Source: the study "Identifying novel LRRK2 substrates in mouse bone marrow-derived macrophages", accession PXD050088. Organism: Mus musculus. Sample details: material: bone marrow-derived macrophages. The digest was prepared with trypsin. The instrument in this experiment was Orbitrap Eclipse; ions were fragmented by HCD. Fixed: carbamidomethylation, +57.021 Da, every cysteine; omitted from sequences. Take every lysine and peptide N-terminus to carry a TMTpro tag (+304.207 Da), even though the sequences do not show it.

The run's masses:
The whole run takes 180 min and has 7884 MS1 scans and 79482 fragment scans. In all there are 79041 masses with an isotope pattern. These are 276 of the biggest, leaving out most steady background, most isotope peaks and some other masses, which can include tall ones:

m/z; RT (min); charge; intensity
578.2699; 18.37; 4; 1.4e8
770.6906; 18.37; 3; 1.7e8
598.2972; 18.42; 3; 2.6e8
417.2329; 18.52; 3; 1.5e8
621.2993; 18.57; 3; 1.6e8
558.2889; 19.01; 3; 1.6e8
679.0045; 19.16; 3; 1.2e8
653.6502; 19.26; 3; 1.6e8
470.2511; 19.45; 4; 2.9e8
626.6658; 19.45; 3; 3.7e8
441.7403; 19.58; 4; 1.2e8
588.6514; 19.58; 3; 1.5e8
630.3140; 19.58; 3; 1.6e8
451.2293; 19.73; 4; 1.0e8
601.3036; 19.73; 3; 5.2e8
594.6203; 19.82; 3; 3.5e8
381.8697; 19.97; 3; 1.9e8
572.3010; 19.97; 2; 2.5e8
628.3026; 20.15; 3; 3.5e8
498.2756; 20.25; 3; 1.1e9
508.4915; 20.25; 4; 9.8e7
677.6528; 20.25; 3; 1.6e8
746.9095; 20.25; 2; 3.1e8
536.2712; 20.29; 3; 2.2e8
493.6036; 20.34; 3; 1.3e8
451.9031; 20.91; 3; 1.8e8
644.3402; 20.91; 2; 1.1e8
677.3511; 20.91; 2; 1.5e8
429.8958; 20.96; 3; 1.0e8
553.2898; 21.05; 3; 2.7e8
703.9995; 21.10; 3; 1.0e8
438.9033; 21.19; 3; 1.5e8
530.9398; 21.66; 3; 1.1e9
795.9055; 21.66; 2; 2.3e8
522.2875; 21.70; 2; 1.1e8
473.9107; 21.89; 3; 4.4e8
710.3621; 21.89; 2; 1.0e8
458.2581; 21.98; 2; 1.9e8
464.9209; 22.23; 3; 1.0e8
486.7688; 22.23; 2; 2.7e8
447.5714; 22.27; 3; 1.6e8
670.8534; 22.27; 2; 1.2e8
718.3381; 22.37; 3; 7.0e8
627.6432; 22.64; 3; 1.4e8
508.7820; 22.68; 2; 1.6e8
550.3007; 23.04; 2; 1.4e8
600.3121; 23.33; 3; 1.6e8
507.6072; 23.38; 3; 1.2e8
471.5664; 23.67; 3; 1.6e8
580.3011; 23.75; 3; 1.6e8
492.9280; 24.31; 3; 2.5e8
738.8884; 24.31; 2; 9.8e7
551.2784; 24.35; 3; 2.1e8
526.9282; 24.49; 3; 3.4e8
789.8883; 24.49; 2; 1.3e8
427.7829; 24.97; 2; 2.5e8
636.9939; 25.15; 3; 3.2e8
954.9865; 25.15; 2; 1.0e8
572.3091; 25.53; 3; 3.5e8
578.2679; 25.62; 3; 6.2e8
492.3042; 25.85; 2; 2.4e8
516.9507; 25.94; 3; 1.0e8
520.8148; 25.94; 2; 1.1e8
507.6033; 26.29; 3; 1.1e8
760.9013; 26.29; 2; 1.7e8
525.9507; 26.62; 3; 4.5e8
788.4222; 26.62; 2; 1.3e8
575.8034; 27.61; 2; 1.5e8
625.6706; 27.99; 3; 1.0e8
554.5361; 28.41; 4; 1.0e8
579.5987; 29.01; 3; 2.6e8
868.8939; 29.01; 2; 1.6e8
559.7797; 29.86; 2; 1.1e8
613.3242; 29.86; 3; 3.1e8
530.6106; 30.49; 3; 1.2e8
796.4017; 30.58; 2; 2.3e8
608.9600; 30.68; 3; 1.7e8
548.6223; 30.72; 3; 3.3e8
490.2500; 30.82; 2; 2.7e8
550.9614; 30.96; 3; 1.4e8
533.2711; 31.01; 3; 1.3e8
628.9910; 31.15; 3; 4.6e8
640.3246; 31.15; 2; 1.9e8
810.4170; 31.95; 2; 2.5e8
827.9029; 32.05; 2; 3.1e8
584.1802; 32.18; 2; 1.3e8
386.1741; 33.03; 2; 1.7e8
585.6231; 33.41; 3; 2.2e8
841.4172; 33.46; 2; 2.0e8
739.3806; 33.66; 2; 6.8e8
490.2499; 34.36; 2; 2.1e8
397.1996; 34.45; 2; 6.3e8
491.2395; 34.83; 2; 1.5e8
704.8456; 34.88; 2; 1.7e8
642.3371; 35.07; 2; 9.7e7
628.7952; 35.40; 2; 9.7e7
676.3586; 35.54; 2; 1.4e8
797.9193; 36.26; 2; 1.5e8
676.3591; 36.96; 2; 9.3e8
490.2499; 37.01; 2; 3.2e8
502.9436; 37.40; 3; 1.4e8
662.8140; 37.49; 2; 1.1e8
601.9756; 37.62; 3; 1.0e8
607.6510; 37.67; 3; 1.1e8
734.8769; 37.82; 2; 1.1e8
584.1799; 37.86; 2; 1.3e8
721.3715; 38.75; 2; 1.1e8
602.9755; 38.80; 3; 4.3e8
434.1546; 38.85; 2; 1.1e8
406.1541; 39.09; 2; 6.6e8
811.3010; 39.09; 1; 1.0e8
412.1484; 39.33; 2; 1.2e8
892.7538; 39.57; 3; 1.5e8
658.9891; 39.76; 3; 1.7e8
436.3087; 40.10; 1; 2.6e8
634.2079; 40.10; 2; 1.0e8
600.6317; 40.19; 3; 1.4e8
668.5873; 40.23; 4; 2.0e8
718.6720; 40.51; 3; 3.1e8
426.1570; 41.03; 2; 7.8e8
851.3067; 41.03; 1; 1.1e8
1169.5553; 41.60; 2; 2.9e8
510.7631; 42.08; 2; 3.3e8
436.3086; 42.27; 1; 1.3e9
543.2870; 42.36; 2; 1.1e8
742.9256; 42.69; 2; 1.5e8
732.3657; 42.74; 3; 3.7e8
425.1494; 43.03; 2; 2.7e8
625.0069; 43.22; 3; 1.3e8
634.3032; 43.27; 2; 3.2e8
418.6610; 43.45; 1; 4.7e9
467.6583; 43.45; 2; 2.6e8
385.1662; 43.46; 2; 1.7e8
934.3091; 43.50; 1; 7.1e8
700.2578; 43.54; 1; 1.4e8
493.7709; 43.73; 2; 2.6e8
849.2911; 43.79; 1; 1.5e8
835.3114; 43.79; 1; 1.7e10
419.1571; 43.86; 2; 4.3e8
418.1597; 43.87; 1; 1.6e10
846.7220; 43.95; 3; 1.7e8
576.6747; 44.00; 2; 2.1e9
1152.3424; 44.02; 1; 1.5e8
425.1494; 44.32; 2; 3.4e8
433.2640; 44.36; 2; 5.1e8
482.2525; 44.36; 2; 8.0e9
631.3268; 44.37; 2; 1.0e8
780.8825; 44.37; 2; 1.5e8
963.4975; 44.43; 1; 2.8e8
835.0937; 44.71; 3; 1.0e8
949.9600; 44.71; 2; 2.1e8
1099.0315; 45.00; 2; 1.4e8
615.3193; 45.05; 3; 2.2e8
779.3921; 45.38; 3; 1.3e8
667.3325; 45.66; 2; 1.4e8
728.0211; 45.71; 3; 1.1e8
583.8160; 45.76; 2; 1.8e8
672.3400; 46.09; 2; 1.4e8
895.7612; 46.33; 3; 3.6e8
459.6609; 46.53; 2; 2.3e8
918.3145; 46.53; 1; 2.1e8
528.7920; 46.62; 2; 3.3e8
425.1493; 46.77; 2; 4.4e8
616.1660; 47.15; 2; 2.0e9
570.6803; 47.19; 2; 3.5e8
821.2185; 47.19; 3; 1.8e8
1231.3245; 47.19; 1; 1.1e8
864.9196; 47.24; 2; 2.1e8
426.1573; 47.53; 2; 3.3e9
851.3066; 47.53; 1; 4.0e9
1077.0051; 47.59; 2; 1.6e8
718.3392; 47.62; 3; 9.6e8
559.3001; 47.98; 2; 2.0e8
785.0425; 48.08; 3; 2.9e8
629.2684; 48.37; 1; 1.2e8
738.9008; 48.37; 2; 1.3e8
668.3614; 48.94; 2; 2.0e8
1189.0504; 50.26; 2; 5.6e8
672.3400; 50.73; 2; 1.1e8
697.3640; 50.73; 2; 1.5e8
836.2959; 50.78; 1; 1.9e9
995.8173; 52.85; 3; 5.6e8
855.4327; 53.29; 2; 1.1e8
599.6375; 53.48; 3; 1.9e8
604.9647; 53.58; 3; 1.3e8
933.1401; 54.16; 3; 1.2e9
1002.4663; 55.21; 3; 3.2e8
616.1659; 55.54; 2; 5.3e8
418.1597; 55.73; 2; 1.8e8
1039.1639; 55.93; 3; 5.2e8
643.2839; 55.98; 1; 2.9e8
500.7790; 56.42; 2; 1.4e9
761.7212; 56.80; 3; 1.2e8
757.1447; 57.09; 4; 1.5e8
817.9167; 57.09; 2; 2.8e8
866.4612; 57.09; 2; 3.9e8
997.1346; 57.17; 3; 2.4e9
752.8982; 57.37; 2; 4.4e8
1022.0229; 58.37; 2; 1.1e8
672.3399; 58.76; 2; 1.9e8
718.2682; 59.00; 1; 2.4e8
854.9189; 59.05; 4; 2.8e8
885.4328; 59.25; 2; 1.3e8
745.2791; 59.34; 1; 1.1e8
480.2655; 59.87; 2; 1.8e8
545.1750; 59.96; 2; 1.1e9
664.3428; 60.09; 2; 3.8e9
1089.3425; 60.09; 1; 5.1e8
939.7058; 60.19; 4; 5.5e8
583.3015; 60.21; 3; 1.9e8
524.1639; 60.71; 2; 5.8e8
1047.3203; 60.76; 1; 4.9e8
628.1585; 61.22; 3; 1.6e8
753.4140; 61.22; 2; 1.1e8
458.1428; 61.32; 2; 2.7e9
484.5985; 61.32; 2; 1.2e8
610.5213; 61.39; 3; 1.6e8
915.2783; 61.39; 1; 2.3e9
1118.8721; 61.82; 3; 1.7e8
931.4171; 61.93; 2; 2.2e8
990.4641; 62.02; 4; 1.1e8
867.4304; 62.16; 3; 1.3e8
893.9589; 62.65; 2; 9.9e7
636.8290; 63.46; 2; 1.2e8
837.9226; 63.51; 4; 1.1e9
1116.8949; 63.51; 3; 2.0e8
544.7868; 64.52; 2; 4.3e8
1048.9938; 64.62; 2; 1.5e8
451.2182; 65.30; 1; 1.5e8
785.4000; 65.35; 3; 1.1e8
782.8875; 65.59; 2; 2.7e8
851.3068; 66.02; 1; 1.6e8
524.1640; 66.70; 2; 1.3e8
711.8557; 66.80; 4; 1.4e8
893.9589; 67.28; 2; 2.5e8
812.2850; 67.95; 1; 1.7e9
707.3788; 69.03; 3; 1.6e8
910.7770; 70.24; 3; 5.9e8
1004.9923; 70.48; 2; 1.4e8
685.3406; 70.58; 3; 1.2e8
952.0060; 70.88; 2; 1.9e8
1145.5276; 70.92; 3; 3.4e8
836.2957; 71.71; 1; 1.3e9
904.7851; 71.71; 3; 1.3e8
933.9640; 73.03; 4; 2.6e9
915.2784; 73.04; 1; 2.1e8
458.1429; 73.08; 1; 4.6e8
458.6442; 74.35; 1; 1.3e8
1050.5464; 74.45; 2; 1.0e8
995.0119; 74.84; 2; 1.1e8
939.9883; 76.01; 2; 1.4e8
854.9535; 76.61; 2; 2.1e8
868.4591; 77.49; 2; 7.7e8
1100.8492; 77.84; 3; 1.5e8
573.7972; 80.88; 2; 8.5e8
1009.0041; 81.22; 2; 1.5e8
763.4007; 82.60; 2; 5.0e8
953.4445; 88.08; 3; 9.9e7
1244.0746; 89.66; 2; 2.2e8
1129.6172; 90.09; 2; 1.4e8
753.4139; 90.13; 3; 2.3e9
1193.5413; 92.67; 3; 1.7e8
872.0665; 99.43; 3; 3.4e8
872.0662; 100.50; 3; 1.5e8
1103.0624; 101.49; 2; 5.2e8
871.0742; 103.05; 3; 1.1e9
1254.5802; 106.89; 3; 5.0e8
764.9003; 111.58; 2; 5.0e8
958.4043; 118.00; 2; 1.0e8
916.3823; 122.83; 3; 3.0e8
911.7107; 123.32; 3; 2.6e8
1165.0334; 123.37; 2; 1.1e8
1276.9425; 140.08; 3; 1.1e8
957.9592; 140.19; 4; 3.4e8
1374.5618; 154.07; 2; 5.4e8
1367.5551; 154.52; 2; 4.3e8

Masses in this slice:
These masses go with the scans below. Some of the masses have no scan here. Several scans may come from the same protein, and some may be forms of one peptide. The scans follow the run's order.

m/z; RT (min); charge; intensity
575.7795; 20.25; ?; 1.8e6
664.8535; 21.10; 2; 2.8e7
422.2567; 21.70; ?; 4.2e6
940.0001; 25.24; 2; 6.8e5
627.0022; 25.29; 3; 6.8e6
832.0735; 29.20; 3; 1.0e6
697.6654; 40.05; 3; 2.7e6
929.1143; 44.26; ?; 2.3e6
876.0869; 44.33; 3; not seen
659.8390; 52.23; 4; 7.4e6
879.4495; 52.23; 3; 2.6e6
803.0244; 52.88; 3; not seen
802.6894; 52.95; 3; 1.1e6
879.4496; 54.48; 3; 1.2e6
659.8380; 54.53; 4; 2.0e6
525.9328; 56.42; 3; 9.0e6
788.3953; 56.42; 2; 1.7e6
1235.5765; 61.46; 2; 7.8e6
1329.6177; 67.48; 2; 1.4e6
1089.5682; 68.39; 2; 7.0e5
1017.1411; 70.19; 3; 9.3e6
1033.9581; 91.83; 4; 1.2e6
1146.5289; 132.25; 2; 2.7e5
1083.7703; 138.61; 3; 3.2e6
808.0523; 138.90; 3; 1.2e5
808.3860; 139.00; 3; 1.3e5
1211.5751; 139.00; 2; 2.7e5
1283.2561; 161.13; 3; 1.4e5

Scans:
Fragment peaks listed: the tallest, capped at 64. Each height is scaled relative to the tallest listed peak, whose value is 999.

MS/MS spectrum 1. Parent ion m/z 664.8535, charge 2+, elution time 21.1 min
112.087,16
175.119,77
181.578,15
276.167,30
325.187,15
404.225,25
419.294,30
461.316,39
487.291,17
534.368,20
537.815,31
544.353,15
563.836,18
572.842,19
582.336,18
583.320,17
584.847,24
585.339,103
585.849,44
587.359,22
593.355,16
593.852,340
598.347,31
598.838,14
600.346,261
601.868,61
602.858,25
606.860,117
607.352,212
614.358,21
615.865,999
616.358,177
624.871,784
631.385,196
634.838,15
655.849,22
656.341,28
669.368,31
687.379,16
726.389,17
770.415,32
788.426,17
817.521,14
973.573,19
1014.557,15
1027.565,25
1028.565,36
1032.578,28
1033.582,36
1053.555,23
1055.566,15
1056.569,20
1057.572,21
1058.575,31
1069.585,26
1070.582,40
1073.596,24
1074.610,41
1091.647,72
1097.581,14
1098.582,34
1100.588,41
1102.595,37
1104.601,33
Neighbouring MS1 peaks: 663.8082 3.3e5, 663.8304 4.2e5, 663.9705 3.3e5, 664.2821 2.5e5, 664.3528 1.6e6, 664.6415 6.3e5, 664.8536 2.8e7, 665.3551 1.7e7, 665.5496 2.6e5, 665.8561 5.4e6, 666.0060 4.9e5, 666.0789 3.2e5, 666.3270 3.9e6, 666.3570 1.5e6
Call: RTS(ph)PVQTR, 0.80; alternatively RT(ph)SPVQTR, 0.20
Identified fragments, assuming the first: 112.087 -> imm R-NH3 | 175.119 -> y1 | 276.167 -> y2 | 325.187 -> internal PVQ | 404.225 -> y3 | 461.316 -> b1 | 534.368 -> a2 | 544.353 -> b2-H2O | 582.336 -> y5-H2O | 583.320 -> y5-NH3 | 600.346 -> y5 | 615.865 -> precursor-H3PO4 2+ | 631.385 -> b3-H3PO4 | 655.849 -> precursor-H2O 2+ | 656.341 -> precursor-NH3 2+ | 669.368 -> y6-H3PO4 | 770.415 -> y7-H3PO4

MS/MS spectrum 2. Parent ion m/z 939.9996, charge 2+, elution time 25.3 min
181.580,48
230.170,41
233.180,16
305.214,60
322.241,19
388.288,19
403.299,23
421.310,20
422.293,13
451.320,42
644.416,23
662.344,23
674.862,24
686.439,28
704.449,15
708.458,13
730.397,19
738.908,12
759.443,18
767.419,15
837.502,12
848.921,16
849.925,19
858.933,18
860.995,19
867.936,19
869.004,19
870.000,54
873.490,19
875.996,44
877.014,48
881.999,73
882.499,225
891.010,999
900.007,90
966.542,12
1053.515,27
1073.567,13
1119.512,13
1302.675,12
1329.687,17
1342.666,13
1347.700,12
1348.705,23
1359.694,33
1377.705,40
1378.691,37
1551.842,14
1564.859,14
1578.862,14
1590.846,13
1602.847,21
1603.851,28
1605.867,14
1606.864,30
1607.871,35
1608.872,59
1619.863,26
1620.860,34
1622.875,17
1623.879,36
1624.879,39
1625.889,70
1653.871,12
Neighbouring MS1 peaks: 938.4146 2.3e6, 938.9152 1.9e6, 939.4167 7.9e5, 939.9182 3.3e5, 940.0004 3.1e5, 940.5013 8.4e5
Call: S(ph)RREEETGVK, 0.99
Identified fragments: 305.214 -> cleaved tag | 451.320 -> y1 | 686.439 -> b3-H3PO4 | 708.458 -> y4 | 837.502 -> y5 | 891.010 -> precursor-H3PO4 2+ | 966.542 -> y6 | 1073.567 -> b6-H3PO4

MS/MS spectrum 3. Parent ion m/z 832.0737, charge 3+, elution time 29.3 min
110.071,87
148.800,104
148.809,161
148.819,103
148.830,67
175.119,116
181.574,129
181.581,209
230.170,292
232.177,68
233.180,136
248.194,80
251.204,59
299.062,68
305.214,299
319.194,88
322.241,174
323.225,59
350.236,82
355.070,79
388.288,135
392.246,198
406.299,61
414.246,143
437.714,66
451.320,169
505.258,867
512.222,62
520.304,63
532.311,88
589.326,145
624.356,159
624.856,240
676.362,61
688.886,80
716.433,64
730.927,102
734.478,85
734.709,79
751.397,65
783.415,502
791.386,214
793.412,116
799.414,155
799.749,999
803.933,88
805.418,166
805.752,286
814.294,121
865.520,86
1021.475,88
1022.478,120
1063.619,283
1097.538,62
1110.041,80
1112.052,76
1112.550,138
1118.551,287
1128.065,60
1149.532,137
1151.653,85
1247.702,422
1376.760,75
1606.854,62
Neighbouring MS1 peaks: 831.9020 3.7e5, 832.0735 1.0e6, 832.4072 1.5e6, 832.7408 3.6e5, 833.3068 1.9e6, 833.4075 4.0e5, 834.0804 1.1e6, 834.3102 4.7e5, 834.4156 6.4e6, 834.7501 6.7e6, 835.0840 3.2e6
Call: none found

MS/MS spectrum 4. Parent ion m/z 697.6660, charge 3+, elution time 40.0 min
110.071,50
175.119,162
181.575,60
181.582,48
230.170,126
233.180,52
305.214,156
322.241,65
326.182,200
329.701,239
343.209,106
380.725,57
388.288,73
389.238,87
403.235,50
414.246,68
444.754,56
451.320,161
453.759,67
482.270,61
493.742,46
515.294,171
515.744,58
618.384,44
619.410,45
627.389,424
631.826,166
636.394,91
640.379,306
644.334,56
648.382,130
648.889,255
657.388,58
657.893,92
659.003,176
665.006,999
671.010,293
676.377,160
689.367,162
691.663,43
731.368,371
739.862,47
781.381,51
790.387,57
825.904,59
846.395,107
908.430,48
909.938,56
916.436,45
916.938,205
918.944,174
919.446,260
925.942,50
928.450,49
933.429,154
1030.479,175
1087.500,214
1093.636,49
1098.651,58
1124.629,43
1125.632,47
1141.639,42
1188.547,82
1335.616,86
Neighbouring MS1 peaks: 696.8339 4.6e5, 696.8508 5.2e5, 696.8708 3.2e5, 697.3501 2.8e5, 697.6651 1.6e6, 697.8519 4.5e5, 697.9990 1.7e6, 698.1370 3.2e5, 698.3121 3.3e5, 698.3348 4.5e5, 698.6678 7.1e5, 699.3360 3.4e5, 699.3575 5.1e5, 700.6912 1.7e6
Call: RAGS(ph)FTGPSDSETAPAR, 0.99
Identified fragments: 175.119 -> y1 | 305.214 -> cleaved tag | 326.182 -> y3-NH3 | 329.701 -> b4-H3PO4 2+ | 343.209 -> y3 | 403.235 -> b5-H3PO4 2+ | 414.246 -> y4 | 453.759 -> b6-H3PO4 2+ | 482.270 -> b7-H3PO4 2+ | 493.742 -> b6-H2O 2+ | 515.294 -> y5 | 515.744 -> y10 2+ | 631.826 -> b10-H3PO4 2+ | 644.334 -> y6 | 665.006 -> precursor-H3PO4 3+ | 691.663 -> precursor-H2O 3+ | 731.368 -> y7 | 739.862 -> b12-H3PO4 2+ | 790.387 -> b13-H3PO4 2+ | 825.904 -> b14-H3PO4 2+ | 846.395 -> y8 | 933.429 -> y9 | 1030.479 -> y10 | 1087.500 -> y11 | 1188.547 -> y12 | 1335.616 -> y13

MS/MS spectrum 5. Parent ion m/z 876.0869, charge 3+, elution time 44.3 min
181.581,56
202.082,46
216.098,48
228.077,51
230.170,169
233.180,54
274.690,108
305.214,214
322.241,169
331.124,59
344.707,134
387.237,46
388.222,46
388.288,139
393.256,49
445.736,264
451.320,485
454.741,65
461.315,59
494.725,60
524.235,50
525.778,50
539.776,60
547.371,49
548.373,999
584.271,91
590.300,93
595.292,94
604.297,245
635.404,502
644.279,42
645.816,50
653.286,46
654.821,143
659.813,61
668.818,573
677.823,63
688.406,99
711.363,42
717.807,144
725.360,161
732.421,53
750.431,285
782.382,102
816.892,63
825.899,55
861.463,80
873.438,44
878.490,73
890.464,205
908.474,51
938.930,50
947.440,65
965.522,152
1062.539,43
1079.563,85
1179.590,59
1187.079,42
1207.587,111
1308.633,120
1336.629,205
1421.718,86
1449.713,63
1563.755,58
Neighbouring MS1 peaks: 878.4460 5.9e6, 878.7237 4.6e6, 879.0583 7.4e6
Call: RSAS(ph)SDTSEELNSQDSPK, 0.75; alternatively RS(ph)ASSDTSEELNSQDSPK, 0.20
Identified fragments, assuming the first: 202.082 -> internal NS | 216.098 -> internal SQ | 274.690 -> y2 2+ | 305.214 -> cleaved tag | 331.124 -> internal SQD | 344.707 -> b4-H3PO4 2+ | 388.222 -> b5-H3PO4 2+ | 445.736 -> b6-H3PO4 2+ | 451.320 -> y1 | 461.315 -> b1 | 494.725 -> b6 2+ | 539.776 -> b8-H3PO4 2+ | 548.373 -> y2 | 604.297 -> b9-H3PO4 2+ | 635.404 -> y3 | 644.279 -> b9-H2O 2+ | 653.286 -> b9 2+ | 668.818 -> b10-H3PO4 2+ | 688.406 -> b4-H3PO4 | 717.807 -> b10 2+ | 725.360 -> b11-H3PO4 2+ | 732.421 -> y4-H2O | 750.431 -> y4 | 782.382 -> b12-H3PO4 2+ | 825.899 -> b13-H3PO4 2+ | 861.463 -> y5-NH3 | 878.490 -> y5 | 890.464 -> b6-H3PO4 | 947.440 -> b15-H3PO4 2+ | 965.522 -> y6 | 1062.539 -> y7-NH3 | 1079.563 -> y7 | 1207.587 -> b9-H3PO4 | 1336.629 -> b10-H3PO4 | 1449.713 -> b11-H3PO4 | 1563.755 -> b12-H3PO4

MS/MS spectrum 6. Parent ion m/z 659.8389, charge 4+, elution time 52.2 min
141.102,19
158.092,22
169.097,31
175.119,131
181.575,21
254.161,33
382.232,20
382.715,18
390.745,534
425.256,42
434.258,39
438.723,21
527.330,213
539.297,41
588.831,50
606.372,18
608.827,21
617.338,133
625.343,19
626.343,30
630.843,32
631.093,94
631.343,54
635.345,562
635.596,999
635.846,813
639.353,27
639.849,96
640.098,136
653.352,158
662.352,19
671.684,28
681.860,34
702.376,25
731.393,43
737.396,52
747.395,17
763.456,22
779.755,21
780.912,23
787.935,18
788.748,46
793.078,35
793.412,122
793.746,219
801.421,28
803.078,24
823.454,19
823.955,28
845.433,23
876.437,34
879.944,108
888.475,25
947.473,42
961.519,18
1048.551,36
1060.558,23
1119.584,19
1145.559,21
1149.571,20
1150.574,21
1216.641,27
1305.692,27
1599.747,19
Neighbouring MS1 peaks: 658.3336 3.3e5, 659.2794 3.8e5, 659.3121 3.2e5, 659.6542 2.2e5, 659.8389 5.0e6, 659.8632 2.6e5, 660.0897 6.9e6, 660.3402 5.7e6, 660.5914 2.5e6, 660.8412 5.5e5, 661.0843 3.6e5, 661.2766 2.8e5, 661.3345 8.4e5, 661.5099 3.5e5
Call: ESSREALVEPASES(ph)PRPALAR, 0.99
Identified fragments: 141.102 -> internal PA-CO | 158.092 -> y1-NH3 | 169.097 -> internal PA | 175.119 -> y1 | 254.161 -> internal PR | 382.232 -> y7-NH3 2+ | 382.715 -> b4 2+ | 390.745 -> y7 2+ | 425.256 -> y8-H3PO4 2+ | 434.258 -> b1 | 438.723 -> b5-NH3 2+ | 527.330 -> y5 | 539.297 -> b7 2+ | 588.831 -> b8 2+ | 606.372 -> internal PRPALA | 617.338 -> y12-H3PO4 2+ | 635.345 -> precursor-H3PO4 4+ | 635.596 -> precursor-H3PO4 4+ iso1 | 635.846 -> precursor-H3PO4 4+ iso2 | 653.352 -> b9 2+ | 681.860 -> y13-H3PO4 2+ | 731.393 -> y14-H3PO4 2+ | 737.396 -> b11 2+ | 747.395 -> b4-NH3 | 763.456 -> y7-NH3 | 780.912 -> b12 2+ | 787.935 -> y15-H3PO4 2+ | 823.454 -> y16-H3PO4 2+ | 823.955 -> y16-H3PO4 2+ iso1 | 845.433 -> b13 2+ | 876.437 -> b5-NH3 | 879.944 -> b14-H3PO4 2+ | 947.473 -> y8 | 1060.558 -> b7-NH3 | 1305.692 -> b9

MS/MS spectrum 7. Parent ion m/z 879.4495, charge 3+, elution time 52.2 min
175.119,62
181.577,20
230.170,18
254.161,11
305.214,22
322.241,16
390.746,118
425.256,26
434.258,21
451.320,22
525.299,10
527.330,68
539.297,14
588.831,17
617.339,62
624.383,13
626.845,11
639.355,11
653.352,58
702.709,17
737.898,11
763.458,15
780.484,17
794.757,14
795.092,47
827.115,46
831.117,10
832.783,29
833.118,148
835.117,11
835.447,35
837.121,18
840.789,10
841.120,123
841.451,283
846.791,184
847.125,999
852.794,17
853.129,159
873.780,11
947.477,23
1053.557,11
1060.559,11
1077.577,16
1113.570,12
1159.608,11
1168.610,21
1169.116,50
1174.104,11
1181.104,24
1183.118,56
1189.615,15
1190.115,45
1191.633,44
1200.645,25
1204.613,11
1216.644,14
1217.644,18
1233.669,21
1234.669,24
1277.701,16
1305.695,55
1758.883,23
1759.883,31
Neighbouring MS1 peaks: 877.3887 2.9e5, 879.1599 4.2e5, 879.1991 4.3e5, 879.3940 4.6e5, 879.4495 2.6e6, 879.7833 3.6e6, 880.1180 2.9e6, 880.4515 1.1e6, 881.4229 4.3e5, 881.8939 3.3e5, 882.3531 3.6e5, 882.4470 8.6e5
Same neutral mass as scan 6, at another charge and at about the same time. Recurring here: scan 6's b7 2+, b8 2+, b9, b9 2+, y1, y5, y7 2+ and y8.
Call: ESSREALVEPASES(ph)PRPALAR, 0.85; alternatively anything else, 0.15
Identified fragments: 175.119 -> y1 | 305.214 -> cleaved tag | 390.746 -> y7 2+ | 425.256 -> y8-H3PO4 2+ | 434.258 -> b1 | 527.330 -> y5 | 539.297 -> b7 2+ | 588.831 -> b8 2+ | 617.339 -> y12-H3PO4 2+ | 653.352 -> b9 2+ | 763.458 -> y7-NH3 | 780.484 -> y7 | 846.791 -> precursor-H3PO4 3+ | 873.780 -> precursor-NH3 3+ | 947.477 -> y8 | 1060.559 -> b7-NH3 | 1077.577 -> b7 | 1233.669 -> y12-H3PO4 | 1234.669 -> y12-H3PO4 iso1 | 1277.701 -> a9 | 1305.695 -> b9 | 1758.883 -> b14-H3PO4 | 1759.883 -> b14-H3PO4 iso1

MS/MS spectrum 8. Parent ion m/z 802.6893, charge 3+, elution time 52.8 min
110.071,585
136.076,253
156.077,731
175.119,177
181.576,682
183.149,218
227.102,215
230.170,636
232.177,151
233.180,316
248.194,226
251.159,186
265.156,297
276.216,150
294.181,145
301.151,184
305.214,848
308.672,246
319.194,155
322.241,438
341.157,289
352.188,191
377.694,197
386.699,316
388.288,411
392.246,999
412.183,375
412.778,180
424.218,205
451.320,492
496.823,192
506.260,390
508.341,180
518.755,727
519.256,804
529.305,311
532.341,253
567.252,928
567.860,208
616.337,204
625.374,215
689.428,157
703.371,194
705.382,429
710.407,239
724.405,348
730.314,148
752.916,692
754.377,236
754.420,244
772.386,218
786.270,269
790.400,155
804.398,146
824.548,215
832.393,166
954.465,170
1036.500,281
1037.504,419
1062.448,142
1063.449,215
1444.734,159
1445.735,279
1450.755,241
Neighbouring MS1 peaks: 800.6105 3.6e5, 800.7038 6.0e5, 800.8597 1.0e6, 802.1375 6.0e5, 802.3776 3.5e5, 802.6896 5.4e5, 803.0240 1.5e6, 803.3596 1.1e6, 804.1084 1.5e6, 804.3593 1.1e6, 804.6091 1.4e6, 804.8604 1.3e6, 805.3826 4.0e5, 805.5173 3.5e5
Call: SHSSSYT(ph)PLSGSTYPEGQH, 0.80; alternatively SHSSS(ph)YTPLSGSTYPEGQH, 0.20
Identified fragments, assuming the first: 110.071 -> imm H | 136.076 -> imm Y | 156.077 -> y1 | 265.156 -> b2 2+ | 305.214 -> cleaved tag | 308.672 -> b3 2+ | 341.157 -> y3 | 352.188 -> b4 2+ | 386.699 -> b5-H2O 2+ | 392.246 -> b1 | 412.183 -> internal PEGQ | 518.755 -> b7-H3PO4 2+ | 519.256 -> b7-H3PO4 2+ iso1 | 529.305 -> b2 | 567.252 -> y5 | 616.337 -> b3 | 703.371 -> b4 | 730.314 -> y6 | 772.386 -> b5-H2O | 790.400 -> b5 | 1036.500 -> b7-H3PO4 | 1062.448 -> y10

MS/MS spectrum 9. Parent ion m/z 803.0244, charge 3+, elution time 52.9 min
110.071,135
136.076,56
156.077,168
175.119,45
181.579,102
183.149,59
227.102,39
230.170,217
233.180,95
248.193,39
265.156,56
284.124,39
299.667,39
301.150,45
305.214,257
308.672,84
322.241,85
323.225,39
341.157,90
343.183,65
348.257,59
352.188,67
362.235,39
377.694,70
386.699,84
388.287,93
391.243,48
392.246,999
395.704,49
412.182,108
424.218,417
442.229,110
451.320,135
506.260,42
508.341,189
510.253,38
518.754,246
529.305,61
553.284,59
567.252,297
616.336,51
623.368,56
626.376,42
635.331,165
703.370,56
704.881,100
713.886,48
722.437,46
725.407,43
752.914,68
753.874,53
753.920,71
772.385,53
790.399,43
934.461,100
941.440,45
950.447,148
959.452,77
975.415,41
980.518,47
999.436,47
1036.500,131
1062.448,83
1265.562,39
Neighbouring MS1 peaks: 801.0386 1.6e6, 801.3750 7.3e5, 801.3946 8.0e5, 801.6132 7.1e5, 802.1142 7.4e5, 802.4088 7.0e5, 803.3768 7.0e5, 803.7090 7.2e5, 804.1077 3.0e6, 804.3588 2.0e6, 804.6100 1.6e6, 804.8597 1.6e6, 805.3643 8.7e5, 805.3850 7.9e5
Call: SHSSSYT(ph)PLSGSTYPEGQH at M+1, 0.95
Identified fragments: 110.071 -> imm H | 136.076 -> imm Y | 156.077 -> y1 | 227.102 -> internal PE | 265.156 -> b2 2+ | 284.124 -> internal PEG | 299.667 -> b3-H2O 2+ | 305.214 -> cleaved tag | 308.672 -> b3 2+ | 341.157 -> y3 | 343.183 -> b4-H2O 2+ | 352.188 -> b4 2+ | 386.699 -> b5-H2O 2+ | 392.246 -> b1 | 395.704 -> b5 2+ | 412.182 -> internal PEGQ | 442.229 -> internal PLSGS | 518.754 -> b7-H3PO4 2+ | 529.305 -> b2 | 567.252 -> y5 | 616.336 -> b3 | 703.370 -> b4 | 772.385 -> b5-H2O | 790.399 -> b5 | 975.415 -> y9 | 1036.500 -> b7-H3PO4 | 1062.448 -> y10

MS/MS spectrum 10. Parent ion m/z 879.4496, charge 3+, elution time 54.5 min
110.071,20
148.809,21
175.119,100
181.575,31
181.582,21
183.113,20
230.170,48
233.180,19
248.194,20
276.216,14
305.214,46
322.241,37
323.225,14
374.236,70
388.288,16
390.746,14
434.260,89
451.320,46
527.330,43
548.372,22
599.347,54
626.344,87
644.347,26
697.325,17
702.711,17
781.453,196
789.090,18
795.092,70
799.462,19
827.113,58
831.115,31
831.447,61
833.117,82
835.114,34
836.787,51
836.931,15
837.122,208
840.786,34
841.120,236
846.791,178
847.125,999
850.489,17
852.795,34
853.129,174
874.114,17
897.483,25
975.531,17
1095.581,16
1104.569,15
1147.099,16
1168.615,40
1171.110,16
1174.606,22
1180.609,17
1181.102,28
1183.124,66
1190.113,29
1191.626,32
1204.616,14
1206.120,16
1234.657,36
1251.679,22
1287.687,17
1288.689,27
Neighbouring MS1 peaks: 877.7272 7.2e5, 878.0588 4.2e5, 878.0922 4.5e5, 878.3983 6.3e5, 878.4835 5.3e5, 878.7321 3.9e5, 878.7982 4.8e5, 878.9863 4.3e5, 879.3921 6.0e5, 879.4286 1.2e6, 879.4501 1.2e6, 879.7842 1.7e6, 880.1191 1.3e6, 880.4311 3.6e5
Call: ES(ph)SREALVEPASESPRPALAR, 0.45; alternatively ESS(ph)REALVEPASESPRPALAR, 0.45
Identified fragments, assuming the first: 175.119 -> y1 | 305.214 -> cleaved tag | 390.746 -> y7 2+ | 434.260 -> b1 | 527.330 -> y5 | 626.344 -> y12 2+ | 644.347 -> b9-H3PO4 2+ | 846.791 -> precursor-H3PO4 3+ | 850.489 -> y8-NH3 | 1147.099 -> b19-H3PO4 2+ | 1234.657 -> y12-NH3 | 1251.679 -> y12 | 1287.687 -> b9-H3PO4

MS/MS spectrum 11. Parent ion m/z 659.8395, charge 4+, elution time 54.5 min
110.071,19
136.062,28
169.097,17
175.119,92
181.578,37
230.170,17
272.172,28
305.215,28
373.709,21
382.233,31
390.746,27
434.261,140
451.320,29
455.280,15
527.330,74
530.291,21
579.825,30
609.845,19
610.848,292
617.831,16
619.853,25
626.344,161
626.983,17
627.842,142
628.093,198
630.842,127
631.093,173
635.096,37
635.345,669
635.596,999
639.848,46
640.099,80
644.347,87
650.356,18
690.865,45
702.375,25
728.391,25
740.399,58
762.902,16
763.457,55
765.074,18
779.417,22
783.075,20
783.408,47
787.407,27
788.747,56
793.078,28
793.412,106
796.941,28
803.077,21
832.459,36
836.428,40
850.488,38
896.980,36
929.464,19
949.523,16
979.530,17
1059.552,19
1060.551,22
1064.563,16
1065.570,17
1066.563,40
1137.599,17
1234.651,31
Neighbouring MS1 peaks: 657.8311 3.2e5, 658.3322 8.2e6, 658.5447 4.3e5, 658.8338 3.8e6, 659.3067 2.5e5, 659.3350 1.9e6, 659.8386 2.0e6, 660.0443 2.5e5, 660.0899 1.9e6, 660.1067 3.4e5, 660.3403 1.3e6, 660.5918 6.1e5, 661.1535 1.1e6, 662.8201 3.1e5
Same neutral mass as scan 7, at another charge, but 2 min later. A modification may sit on another residue here, which would move the fragments between the two sites. Recurring here: scan 7's b1, y1, y5 and y7 2+.
Call: ES(ph)SREALVEPASESPRPALAR, 0.55; alternatively ESS(ph)REALVEPASESPRPALAR, 0.45
Identified fragments, assuming the first: 175.119 -> y1 | 305.215 -> cleaved tag | 373.709 -> b4-H3PO4 2+ | 382.233 -> y7-NH3 2+ | 390.746 -> y7 2+ | 434.261 -> b1 | 527.330 -> y5 | 530.291 -> b7-H3PO4 2+ | 579.825 -> b8-H3PO4 2+ | 617.831 -> y12-NH3 2+ | 626.344 -> y12 2+ | 635.345 -> precursor-H3PO4 4+ | 635.596 -> precursor-H3PO4 4+ iso1 | 644.347 -> b9-H3PO4 2+ | 650.356 -> y18 3+ | 690.865 -> y13 2+ | 728.391 -> b11-H3PO4 2+ | 740.399 -> y14 2+ | 763.457 -> y7-NH3 | 796.941 -> y15 2+ | 832.459 -> y16 2+ | 836.428 -> b13-H3PO4 2+ | 850.488 -> y8-NH3 | 896.980 -> y17 2+ | 979.530 -> y9-NH3 | 1065.570 -> y10-H2O | 1066.563 -> y10-NH3 | 1137.599 -> y11-NH3 | 1234.651 -> y12-NH3

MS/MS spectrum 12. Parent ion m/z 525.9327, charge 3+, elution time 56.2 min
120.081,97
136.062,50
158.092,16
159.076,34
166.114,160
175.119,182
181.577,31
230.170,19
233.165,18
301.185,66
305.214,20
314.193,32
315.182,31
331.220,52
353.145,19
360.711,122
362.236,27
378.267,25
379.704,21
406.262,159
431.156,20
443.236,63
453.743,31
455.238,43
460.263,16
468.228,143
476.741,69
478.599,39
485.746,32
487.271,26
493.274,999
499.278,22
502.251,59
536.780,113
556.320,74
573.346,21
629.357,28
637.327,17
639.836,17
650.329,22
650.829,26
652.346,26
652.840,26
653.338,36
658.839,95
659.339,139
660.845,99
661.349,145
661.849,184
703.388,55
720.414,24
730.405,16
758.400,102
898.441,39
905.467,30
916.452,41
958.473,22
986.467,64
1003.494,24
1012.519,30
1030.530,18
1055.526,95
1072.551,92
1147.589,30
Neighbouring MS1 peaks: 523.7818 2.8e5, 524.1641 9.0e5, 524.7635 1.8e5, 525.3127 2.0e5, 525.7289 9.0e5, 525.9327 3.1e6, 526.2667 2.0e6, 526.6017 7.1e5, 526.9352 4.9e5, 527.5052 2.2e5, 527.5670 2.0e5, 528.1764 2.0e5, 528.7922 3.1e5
Call: TPS(ph)GEFLERR, 0.99
Identified fragments: 120.081 -> imm F | 158.092 -> y1-NH3 | 166.114 -> y2 2+ | 175.119 -> y1 | 305.214 -> cleaved tag | 314.193 -> y2-NH3 | 331.220 -> y2 | 360.711 -> y5 2+ | 378.267 -> a1 | 406.262 -> b1 | 443.236 -> y3-NH3 | 453.743 -> y7 2+ | 460.263 -> y3 | 493.274 -> precursor-H3PO4 3+ | 536.780 -> y9-H3PO4 2+ | 556.320 -> y4-NH3 | 573.346 -> y4 | 629.357 -> b4-H3PO4 | 652.346 -> b9-H3PO4 2+ | 703.388 -> y5-NH3 | 720.414 -> y5 | 758.400 -> b5-H3PO4 | 905.467 -> b6-H3PO4 | 1072.551 -> y9-H3PO4 | 1147.589 -> b8-H3PO4

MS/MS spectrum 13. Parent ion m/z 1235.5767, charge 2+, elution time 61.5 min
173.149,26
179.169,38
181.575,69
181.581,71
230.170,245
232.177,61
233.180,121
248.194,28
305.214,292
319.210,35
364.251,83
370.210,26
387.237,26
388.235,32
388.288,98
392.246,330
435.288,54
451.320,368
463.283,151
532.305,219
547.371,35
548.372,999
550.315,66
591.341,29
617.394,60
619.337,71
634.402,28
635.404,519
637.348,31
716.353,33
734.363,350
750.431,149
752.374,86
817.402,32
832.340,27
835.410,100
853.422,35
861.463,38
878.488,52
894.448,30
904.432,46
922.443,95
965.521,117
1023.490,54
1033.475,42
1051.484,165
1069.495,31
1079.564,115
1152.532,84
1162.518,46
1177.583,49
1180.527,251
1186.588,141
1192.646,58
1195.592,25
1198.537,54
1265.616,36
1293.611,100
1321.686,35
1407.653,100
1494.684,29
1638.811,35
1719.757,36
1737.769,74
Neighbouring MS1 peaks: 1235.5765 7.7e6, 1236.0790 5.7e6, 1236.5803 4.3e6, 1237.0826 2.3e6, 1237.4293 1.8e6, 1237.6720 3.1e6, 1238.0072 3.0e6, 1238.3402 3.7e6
Call: SASSDTS(ph)EELNSQDSPK, 0.90
Identified fragments: 305.214 -> cleaved tag | 364.251 -> a1 | 392.246 -> b1 | 435.288 -> a2 | 451.320 -> y1 | 463.283 -> b2 | 532.305 -> b3-H2O | 548.372 -> y2 | 550.315 -> b3 | 617.394 -> y3-H2O | 619.337 -> b4-H2O | 635.404 -> y3 | 637.348 -> b4 | 734.363 -> b5-H2O | 750.431 -> y4 | 752.374 -> b5 | 835.410 -> b6-H2O | 853.422 -> b6 | 861.463 -> y5-NH3 | 878.488 -> y5 | 922.443 -> b7-H3PO4 | 965.521 -> y6 | 1051.484 -> b8-H3PO4 | 1079.564 -> y7 | 1180.527 -> b9-H3PO4 | 1186.588 -> precursor-H3PO4 2+ | 1192.646 -> y8 | 1293.611 -> b10-H3PO4 | 1321.686 -> y9 | 1407.653 -> b11-H3PO4 | 1494.684 -> b12-H3PO4 | 1737.769 -> b14-H3PO4

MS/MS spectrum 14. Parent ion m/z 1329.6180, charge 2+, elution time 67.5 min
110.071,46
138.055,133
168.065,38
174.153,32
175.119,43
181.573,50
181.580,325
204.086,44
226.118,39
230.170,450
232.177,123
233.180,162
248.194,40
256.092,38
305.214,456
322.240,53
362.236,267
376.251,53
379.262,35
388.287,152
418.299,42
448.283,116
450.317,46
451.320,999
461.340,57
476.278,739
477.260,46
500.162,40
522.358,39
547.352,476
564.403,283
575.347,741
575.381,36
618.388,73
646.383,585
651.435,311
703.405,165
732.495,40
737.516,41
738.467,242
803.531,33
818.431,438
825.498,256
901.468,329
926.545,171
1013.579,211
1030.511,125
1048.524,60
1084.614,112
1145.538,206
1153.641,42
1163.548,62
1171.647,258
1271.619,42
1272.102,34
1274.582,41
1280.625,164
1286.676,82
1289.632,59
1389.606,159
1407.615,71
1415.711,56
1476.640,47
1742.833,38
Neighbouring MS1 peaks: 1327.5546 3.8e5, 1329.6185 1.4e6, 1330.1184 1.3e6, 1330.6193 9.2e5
Call: GNVAGDT(ph)EDEDSASTSSSLK, 0.99
Identified fragments: 305.214 -> cleaved tag | 362.236 -> b1 | 448.283 -> a2 | 451.320 -> y1 | 476.278 -> b2 | 547.352 -> a3 | 564.403 -> y2 | 575.347 -> b3 | 618.388 -> a4 | 646.383 -> b4 | 651.435 -> y3 | 703.405 -> b5 | 738.467 -> y4 | 818.431 -> b6 | 825.498 -> y5 | 901.468 -> b7-H3PO4 | 926.545 -> y6 | 1013.579 -> y7 | 1030.511 -> b8-H3PO4 | 1084.614 -> y8 | 1145.538 -> b9-H3PO4 | 1153.641 -> y9-H2O | 1171.647 -> y9 | 1274.582 -> b10-H3PO4 | 1280.625 -> precursor-H3PO4 2+ | 1286.676 -> y10 | 1389.606 -> b11-H3PO4 | 1415.711 -> y11 | 1476.640 -> b12-H3PO4 | 1742.833 -> y14-H3PO4

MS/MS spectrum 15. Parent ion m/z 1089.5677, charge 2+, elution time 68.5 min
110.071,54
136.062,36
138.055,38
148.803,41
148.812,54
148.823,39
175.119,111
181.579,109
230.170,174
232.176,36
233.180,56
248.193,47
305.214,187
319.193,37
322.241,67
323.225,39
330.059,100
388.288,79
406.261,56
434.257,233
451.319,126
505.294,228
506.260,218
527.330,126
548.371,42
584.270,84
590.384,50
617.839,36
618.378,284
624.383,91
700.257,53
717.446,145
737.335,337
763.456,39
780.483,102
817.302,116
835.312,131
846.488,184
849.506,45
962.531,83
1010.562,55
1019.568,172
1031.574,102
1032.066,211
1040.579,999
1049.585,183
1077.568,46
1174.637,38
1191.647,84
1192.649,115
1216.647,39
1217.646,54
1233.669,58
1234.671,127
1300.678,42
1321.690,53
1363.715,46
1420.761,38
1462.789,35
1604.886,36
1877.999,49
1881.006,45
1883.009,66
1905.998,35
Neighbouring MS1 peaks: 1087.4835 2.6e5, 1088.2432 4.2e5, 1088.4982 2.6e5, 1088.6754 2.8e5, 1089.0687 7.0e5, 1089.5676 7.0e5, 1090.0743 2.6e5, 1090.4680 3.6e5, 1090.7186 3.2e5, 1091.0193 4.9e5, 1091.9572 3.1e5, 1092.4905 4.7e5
Call: EALVEPASES(ph)PRPALAR at M+1, 0.90
Identified fragments: 175.119 -> y1 | 305.214 -> cleaved tag | 406.261 -> a1 | 434.257 -> b1 | 505.294 -> b2 | 527.330 -> y5 | 590.384 -> a3 | 618.378 -> b3 | 717.446 -> b4 | 763.456 -> y7-NH3 | 780.483 -> y7 | 846.488 -> b5 | 849.506 -> y8-H3PO4 | 1233.669 -> y12-H3PO4 | 1234.671 -> y12-H3PO4 iso1

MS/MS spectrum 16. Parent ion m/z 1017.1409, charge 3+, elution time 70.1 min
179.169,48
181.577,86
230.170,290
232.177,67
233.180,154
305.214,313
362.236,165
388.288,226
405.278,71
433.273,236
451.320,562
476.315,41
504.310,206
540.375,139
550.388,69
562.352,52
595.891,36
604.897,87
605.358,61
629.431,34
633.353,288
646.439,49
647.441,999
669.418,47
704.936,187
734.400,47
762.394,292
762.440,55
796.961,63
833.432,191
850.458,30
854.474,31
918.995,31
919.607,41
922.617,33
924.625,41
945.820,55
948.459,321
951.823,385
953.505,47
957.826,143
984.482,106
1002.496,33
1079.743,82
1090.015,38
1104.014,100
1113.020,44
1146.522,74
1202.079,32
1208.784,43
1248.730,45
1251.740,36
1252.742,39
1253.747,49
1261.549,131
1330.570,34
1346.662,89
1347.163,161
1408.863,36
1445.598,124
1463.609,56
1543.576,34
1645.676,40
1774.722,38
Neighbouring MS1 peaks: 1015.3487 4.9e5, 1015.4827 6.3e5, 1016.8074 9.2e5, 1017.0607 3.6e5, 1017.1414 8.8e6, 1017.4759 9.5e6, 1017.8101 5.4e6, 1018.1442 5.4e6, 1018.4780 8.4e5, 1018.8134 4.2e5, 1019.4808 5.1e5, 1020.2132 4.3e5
Call: GAAEEADS(ph)EDS(ph)DAEEKPVK, 0.99
Identified fragments: 305.214 -> cleaved tag | 362.236 -> b1 | 405.278 -> a2 | 433.273 -> b2 | 451.320 -> y1 | 476.315 -> a3 | 504.310 -> b3 | 540.375 -> y4 2+ | 550.388 -> y2 | 562.352 -> internal EK | 595.891 -> y5-H2O 2+ | 604.897 -> y5 2+ | 605.358 -> a4 | 629.431 -> y3-H2O | 633.353 -> b4 | 647.441 -> y3 | 669.418 -> y6 2+ | 704.936 -> y7 2+ | 734.400 -> a5 | 762.394 -> b5 | 796.961 -> y9-H3PO4 2+ | 833.432 -> b6 | 854.474 -> y10-H3PO4 2+ | 918.995 -> y11-H3PO4 2+ | 948.459 -> b7 | 984.482 -> precursor-H3PO4 3+ | 1002.496 -> y12-H3PO4 2+ | 1079.743 -> y4 | 1146.522 -> b9-H3PO4 | 1208.784 -> y5 | 1261.549 -> b10-H3PO4 | 1408.863 -> y7 | 1543.576 -> b12-H3PO4

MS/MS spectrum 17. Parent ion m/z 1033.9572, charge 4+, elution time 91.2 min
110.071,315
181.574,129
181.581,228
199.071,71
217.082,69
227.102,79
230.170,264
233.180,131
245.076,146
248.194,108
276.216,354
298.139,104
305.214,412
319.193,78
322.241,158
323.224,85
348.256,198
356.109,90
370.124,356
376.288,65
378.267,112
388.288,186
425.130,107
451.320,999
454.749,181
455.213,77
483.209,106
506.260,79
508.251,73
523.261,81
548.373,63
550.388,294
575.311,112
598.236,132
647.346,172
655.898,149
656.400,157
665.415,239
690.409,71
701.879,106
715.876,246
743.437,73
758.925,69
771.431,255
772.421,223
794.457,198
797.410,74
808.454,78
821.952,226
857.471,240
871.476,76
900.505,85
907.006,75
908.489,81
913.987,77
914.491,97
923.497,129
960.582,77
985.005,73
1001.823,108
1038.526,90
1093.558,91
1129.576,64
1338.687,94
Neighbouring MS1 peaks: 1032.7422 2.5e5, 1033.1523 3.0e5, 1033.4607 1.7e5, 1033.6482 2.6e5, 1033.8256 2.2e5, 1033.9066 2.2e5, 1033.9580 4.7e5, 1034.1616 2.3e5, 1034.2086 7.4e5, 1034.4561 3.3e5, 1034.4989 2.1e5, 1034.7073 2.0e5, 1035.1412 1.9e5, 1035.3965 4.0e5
Call: unassigned

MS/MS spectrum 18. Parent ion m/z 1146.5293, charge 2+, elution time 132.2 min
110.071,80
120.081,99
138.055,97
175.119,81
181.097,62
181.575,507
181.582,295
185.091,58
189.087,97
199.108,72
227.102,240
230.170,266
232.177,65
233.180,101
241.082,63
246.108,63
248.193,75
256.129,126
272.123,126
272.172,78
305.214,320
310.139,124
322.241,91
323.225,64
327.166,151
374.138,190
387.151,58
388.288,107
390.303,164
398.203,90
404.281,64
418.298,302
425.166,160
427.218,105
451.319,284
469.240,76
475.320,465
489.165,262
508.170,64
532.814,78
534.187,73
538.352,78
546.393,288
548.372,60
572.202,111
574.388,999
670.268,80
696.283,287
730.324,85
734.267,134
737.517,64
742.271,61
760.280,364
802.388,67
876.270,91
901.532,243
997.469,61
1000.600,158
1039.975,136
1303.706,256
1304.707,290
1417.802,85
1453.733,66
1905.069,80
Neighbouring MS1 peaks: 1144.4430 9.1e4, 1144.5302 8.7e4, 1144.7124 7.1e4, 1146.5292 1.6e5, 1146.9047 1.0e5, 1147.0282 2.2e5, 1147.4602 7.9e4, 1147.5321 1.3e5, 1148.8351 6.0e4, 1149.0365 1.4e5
Call: LGVPTEVSTDIPEM(ox)DTS(ph)T, 0.50; alternatively LGVPTEVSTDIPEM(ox)DT(ph)ST, 0.30; alternatively LGVPTEVSTDIPEM(ox)DTST(ph), 0.05
Identified fragments, assuming the first: 189.087 -> y2-H3PO4 | 305.214 -> cleaved tag | 374.138 -> internal PEM(ox) | 390.303 -> a1 | 418.298 -> b1 | 427.218 -> internal VPTE | 475.320 -> b2 | 489.165 -> internal PEM(ox)D | 546.393 -> a3 | 574.388 -> b3 | 876.270 -> y7 | 901.532 -> b6 | 1000.600 -> b7 | 1303.706 -> b10 | 1304.707 -> b10 iso1

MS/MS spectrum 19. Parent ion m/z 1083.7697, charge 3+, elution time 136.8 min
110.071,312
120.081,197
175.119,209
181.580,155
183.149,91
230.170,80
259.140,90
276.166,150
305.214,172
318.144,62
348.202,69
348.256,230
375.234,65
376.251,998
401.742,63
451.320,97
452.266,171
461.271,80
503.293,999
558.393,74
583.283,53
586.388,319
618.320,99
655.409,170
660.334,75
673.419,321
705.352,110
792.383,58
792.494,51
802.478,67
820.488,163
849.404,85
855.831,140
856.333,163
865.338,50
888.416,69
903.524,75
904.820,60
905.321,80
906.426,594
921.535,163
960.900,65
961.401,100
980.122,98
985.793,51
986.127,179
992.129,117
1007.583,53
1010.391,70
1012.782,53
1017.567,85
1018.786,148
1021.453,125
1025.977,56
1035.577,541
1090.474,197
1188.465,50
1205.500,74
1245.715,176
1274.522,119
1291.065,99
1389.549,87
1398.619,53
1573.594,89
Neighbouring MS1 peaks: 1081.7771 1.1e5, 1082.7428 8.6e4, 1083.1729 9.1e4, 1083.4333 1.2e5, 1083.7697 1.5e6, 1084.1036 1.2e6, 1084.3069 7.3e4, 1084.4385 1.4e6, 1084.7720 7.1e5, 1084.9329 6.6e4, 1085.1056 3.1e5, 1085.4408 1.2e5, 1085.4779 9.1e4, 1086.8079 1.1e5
Call: no reliable match

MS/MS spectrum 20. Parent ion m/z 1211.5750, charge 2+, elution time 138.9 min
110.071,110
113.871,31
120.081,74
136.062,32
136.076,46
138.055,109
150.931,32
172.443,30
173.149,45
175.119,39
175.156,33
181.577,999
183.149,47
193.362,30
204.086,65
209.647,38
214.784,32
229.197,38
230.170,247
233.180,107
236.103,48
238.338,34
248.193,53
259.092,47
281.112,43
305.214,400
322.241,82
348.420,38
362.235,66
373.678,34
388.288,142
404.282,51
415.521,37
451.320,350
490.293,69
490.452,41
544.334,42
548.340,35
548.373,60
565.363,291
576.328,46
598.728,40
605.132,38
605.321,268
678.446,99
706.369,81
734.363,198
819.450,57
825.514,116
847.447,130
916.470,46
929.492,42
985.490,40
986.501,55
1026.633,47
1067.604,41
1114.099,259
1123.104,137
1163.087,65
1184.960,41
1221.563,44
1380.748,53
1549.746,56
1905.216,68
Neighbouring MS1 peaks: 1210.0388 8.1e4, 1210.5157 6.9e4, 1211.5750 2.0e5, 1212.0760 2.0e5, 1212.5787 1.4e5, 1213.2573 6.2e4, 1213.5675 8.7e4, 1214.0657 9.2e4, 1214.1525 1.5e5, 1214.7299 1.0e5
Call: GQDELS(ph)SSES(ph)LFINK, 0.30; alternatively GQDELS(ph)SS(ph)ESLFINK, 0.20; alternatively GQDELS(ph)S(ph)SESLFINK, 0.15; alternatively GQDELSS(ph)SES(ph)LFINK, 0.10; alternatively anything else, 0.25
Identified fragments, assuming the first: 120.081 -> imm F | 305.214 -> cleaved tag | 362.235 -> b1 | 451.320 -> y1 | 490.293 -> b2 | 548.340 -> y2-NH3 | 565.363 -> y2 | 605.321 -> b3 | 678.446 -> y3 | 706.369 -> a4 | 734.363 -> b4 | 819.450 -> a5 | 825.514 -> y4 | 847.447 -> b5 | 916.470 -> b6-H3PO4

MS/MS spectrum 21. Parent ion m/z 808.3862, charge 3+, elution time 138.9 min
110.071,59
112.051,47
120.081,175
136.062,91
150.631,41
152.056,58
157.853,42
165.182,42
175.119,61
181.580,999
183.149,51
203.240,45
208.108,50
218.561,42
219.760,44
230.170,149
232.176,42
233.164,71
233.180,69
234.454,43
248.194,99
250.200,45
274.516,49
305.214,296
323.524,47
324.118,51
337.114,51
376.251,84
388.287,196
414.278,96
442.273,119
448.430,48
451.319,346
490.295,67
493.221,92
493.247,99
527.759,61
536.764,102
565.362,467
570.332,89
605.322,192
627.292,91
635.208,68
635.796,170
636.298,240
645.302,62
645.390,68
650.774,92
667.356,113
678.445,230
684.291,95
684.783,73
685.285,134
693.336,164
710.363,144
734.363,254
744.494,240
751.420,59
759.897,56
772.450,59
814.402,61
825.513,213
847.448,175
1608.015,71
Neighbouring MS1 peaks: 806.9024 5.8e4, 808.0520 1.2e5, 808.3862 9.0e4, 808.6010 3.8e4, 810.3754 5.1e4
Call: GQDELSS(ph)S(ph)ESLFINK at M+1, 0.20; alternatively GQDELS(ph)S(ph)SESLFINK at M+1, 0.15; alternatively GQDELSS(ph)SES(ph)LFINK at M+1, 0.15; alternatively GQDELS(ph)SS(ph)ESLFINK at M+1, 0.15; alternatively anything else, 0.35
Identified fragments, assuming the first: 120.081 -> imm F | 305.214 -> cleaved tag | 451.319 -> y1 | 490.295 -> b2 | 565.362 -> y2 | 605.322 -> b3 | 678.445 -> y3 | 734.363 -> b4 | 825.513 -> y4 | 847.448 -> b5

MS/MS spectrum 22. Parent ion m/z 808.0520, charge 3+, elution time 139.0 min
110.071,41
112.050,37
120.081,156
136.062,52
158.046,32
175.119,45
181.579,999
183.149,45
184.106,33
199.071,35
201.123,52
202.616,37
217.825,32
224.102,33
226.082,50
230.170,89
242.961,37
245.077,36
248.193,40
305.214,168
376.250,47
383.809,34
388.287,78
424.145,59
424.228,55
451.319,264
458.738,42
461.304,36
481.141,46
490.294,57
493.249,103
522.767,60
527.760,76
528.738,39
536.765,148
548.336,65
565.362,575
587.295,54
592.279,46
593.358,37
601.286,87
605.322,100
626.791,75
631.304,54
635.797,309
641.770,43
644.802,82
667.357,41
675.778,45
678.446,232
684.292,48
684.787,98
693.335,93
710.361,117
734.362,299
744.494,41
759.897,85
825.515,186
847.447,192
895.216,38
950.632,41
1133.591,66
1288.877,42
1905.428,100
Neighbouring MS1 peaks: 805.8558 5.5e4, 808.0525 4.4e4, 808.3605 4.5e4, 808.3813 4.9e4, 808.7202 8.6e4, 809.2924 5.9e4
Call: GQDELS(ph)SSES(ph)LFINK, 0.30; alternatively GQDELS(ph)SS(ph)ESLFINK, 0.25; alternatively GQDELS(ph)S(ph)SESLFINK, 0.25; alternatively GQDELSS(ph)SES(ph)LFINK, 0.05
Identified fragments, assuming the first: 120.081 -> imm F | 305.214 -> cleaved tag | 451.319 -> y1 | 490.294 -> b2 | 548.336 -> y2-NH3 | 565.362 -> y2 | 605.322 -> b3 | 678.446 -> y3 | 734.362 -> b4 | 825.515 -> y4 | 847.447 -> b5

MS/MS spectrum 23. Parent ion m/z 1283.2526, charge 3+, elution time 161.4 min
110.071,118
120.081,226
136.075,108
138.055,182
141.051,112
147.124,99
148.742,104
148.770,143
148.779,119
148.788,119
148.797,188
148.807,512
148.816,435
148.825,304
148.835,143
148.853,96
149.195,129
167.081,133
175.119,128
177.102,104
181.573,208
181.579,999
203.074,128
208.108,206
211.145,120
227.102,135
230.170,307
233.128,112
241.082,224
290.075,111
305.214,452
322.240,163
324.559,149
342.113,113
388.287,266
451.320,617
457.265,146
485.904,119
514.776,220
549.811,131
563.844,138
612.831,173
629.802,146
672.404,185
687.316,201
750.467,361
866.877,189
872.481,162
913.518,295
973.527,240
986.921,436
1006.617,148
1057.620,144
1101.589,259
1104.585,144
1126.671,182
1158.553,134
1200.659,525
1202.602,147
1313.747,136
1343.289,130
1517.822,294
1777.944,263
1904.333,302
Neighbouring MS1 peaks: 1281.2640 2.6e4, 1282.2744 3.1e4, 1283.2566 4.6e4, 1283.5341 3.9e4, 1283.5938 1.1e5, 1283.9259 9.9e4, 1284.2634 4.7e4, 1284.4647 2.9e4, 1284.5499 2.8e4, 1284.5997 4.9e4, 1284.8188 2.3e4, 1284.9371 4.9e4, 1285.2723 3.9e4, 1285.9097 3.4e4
Call: S(ph)QGPRDTDDDEEEPDPYGFIVQTAEIAEIAR, 0.50; alternatively SQGPRDT(ph)DDDEEEPDPYGFIVQTAEIAEIAR, 0.35
Identified fragments, assuming the first: 120.081 -> imm F | 136.075 -> imm Y | 175.119 -> y1 | 305.214 -> cleaved tag | 514.776 -> b7-H3PO4 2+ | 629.802 -> b9-H3PO4 2+ | 672.404 -> y6 | 687.316 -> b10-H3PO4 2+ | 872.481 -> y8 | 973.527 -> y9 | 986.921 -> b15-H3PO4 2+ | 1101.589 -> y10 | 1200.659 -> y11 | 1313.747 -> y12 | 1517.822 -> y14 | 1777.944 -> y16

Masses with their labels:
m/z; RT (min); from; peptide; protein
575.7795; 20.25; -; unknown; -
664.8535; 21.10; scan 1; RTS(ph)PVQTR (site uncertain); Faf1
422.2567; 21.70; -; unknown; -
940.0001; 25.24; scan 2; S(ph)RREEETGVK; Mndal
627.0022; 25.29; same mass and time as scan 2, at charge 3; S(ph)RREEETGVK; Mndal
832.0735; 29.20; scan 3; unknown; -
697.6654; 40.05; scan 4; RAGS(ph)FTGPSDSETAPAR; Cep170b
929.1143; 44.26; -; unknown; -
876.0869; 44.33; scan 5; RSAS(ph)SDTSEELNSQDSPK (site uncertain); Nherf1
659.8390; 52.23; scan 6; ESSREALVEPASES(ph)PRPALAR; Nherf1
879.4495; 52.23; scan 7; ESSREALVEPASES(ph)PRPALAR; Nherf1
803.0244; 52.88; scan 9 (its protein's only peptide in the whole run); SHSSSYT(ph)PLSGSTYPEGQH at M+1; H2-DMb1 (rests on one peptide)
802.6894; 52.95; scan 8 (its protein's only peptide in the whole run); SHSSSYT(ph)PLSGSTYPEGQH (site uncertain); H2-DMb1 (rests on one peptide)
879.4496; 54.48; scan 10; ES(ph)SREALVEPASESPRPALAR (site uncertain); Nherf1
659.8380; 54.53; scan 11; ES(ph)SREALVEPASESPRPALAR (site uncertain); Nherf1
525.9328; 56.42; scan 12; TPS(ph)GEFLERR; Faf1
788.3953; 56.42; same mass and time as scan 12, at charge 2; TPS(ph)GEFLERR; Faf1
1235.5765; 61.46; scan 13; SASSDTS(ph)EELNSQDSPK; Nherf1
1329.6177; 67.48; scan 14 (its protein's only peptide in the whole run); GNVAGDT(ph)EDEDSASTSSSLK; Baz2b (rests on one peptide)
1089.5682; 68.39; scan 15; EALVEPASES(ph)PRPALAR at M+1; Nherf1
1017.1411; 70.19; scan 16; GAAEEADS(ph)EDS(ph)DAEEKPVK; Tfip11
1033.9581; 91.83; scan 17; unknown; -
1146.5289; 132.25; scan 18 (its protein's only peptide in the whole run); LGVPTEVSTDIPEM(ox)DTS(ph)T (site uncertain); Znf593 (rests on one peptide)
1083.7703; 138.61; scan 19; unknown; -
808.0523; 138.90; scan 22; GQDELS(ph)SSES(ph)LFINK (site uncertain); Mndal (or a close relative)
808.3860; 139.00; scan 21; GQDELSS(ph)S(ph)ESLFINK at M+1 (only a guess); Mndal (or a close relative), if the peptide is right
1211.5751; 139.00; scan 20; GQDELS(ph)SSES(ph)LFINK (only a guess); Mndal (or a close relative), if the peptide is right
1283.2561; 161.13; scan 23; S(ph)QGPRDTDDDEEEPDPYGFIVQTAEIAEIAR (site uncertain); Cep170b

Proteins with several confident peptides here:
- Scans 1 and 12: 2 peptides of FAS-associated factor 1 (Faf1, P54731). These scans cover residues 267-274 and 579-588 of its 649 residues.
- Scans 2 and 22: 2 peptides of Myeloid cell nuclear differentiation antigen-like protein (Mndal, D0QMC3). These scans cover residues 104-118 and 244-253 of its 538 residues. 1 of the peptides could also come from a close relative. Scans 20 and 21 may belong here too.
- Scans 4 and 23: 2 peptides of Centrosomal protein of 170 kDa protein B (Cep170b, Q80U49). These scans cover residues 1163-1179 and 1283-1313 of its 1574 residues.
- Scans 5, 6, 7, 10, 11, 13 and 15: 4 peptides of Na(+)/H(+) exchange regulatory cofactor NHE-RF1 (Nherf1, P70441). These scans cover residues 262-299 of its 355 residues.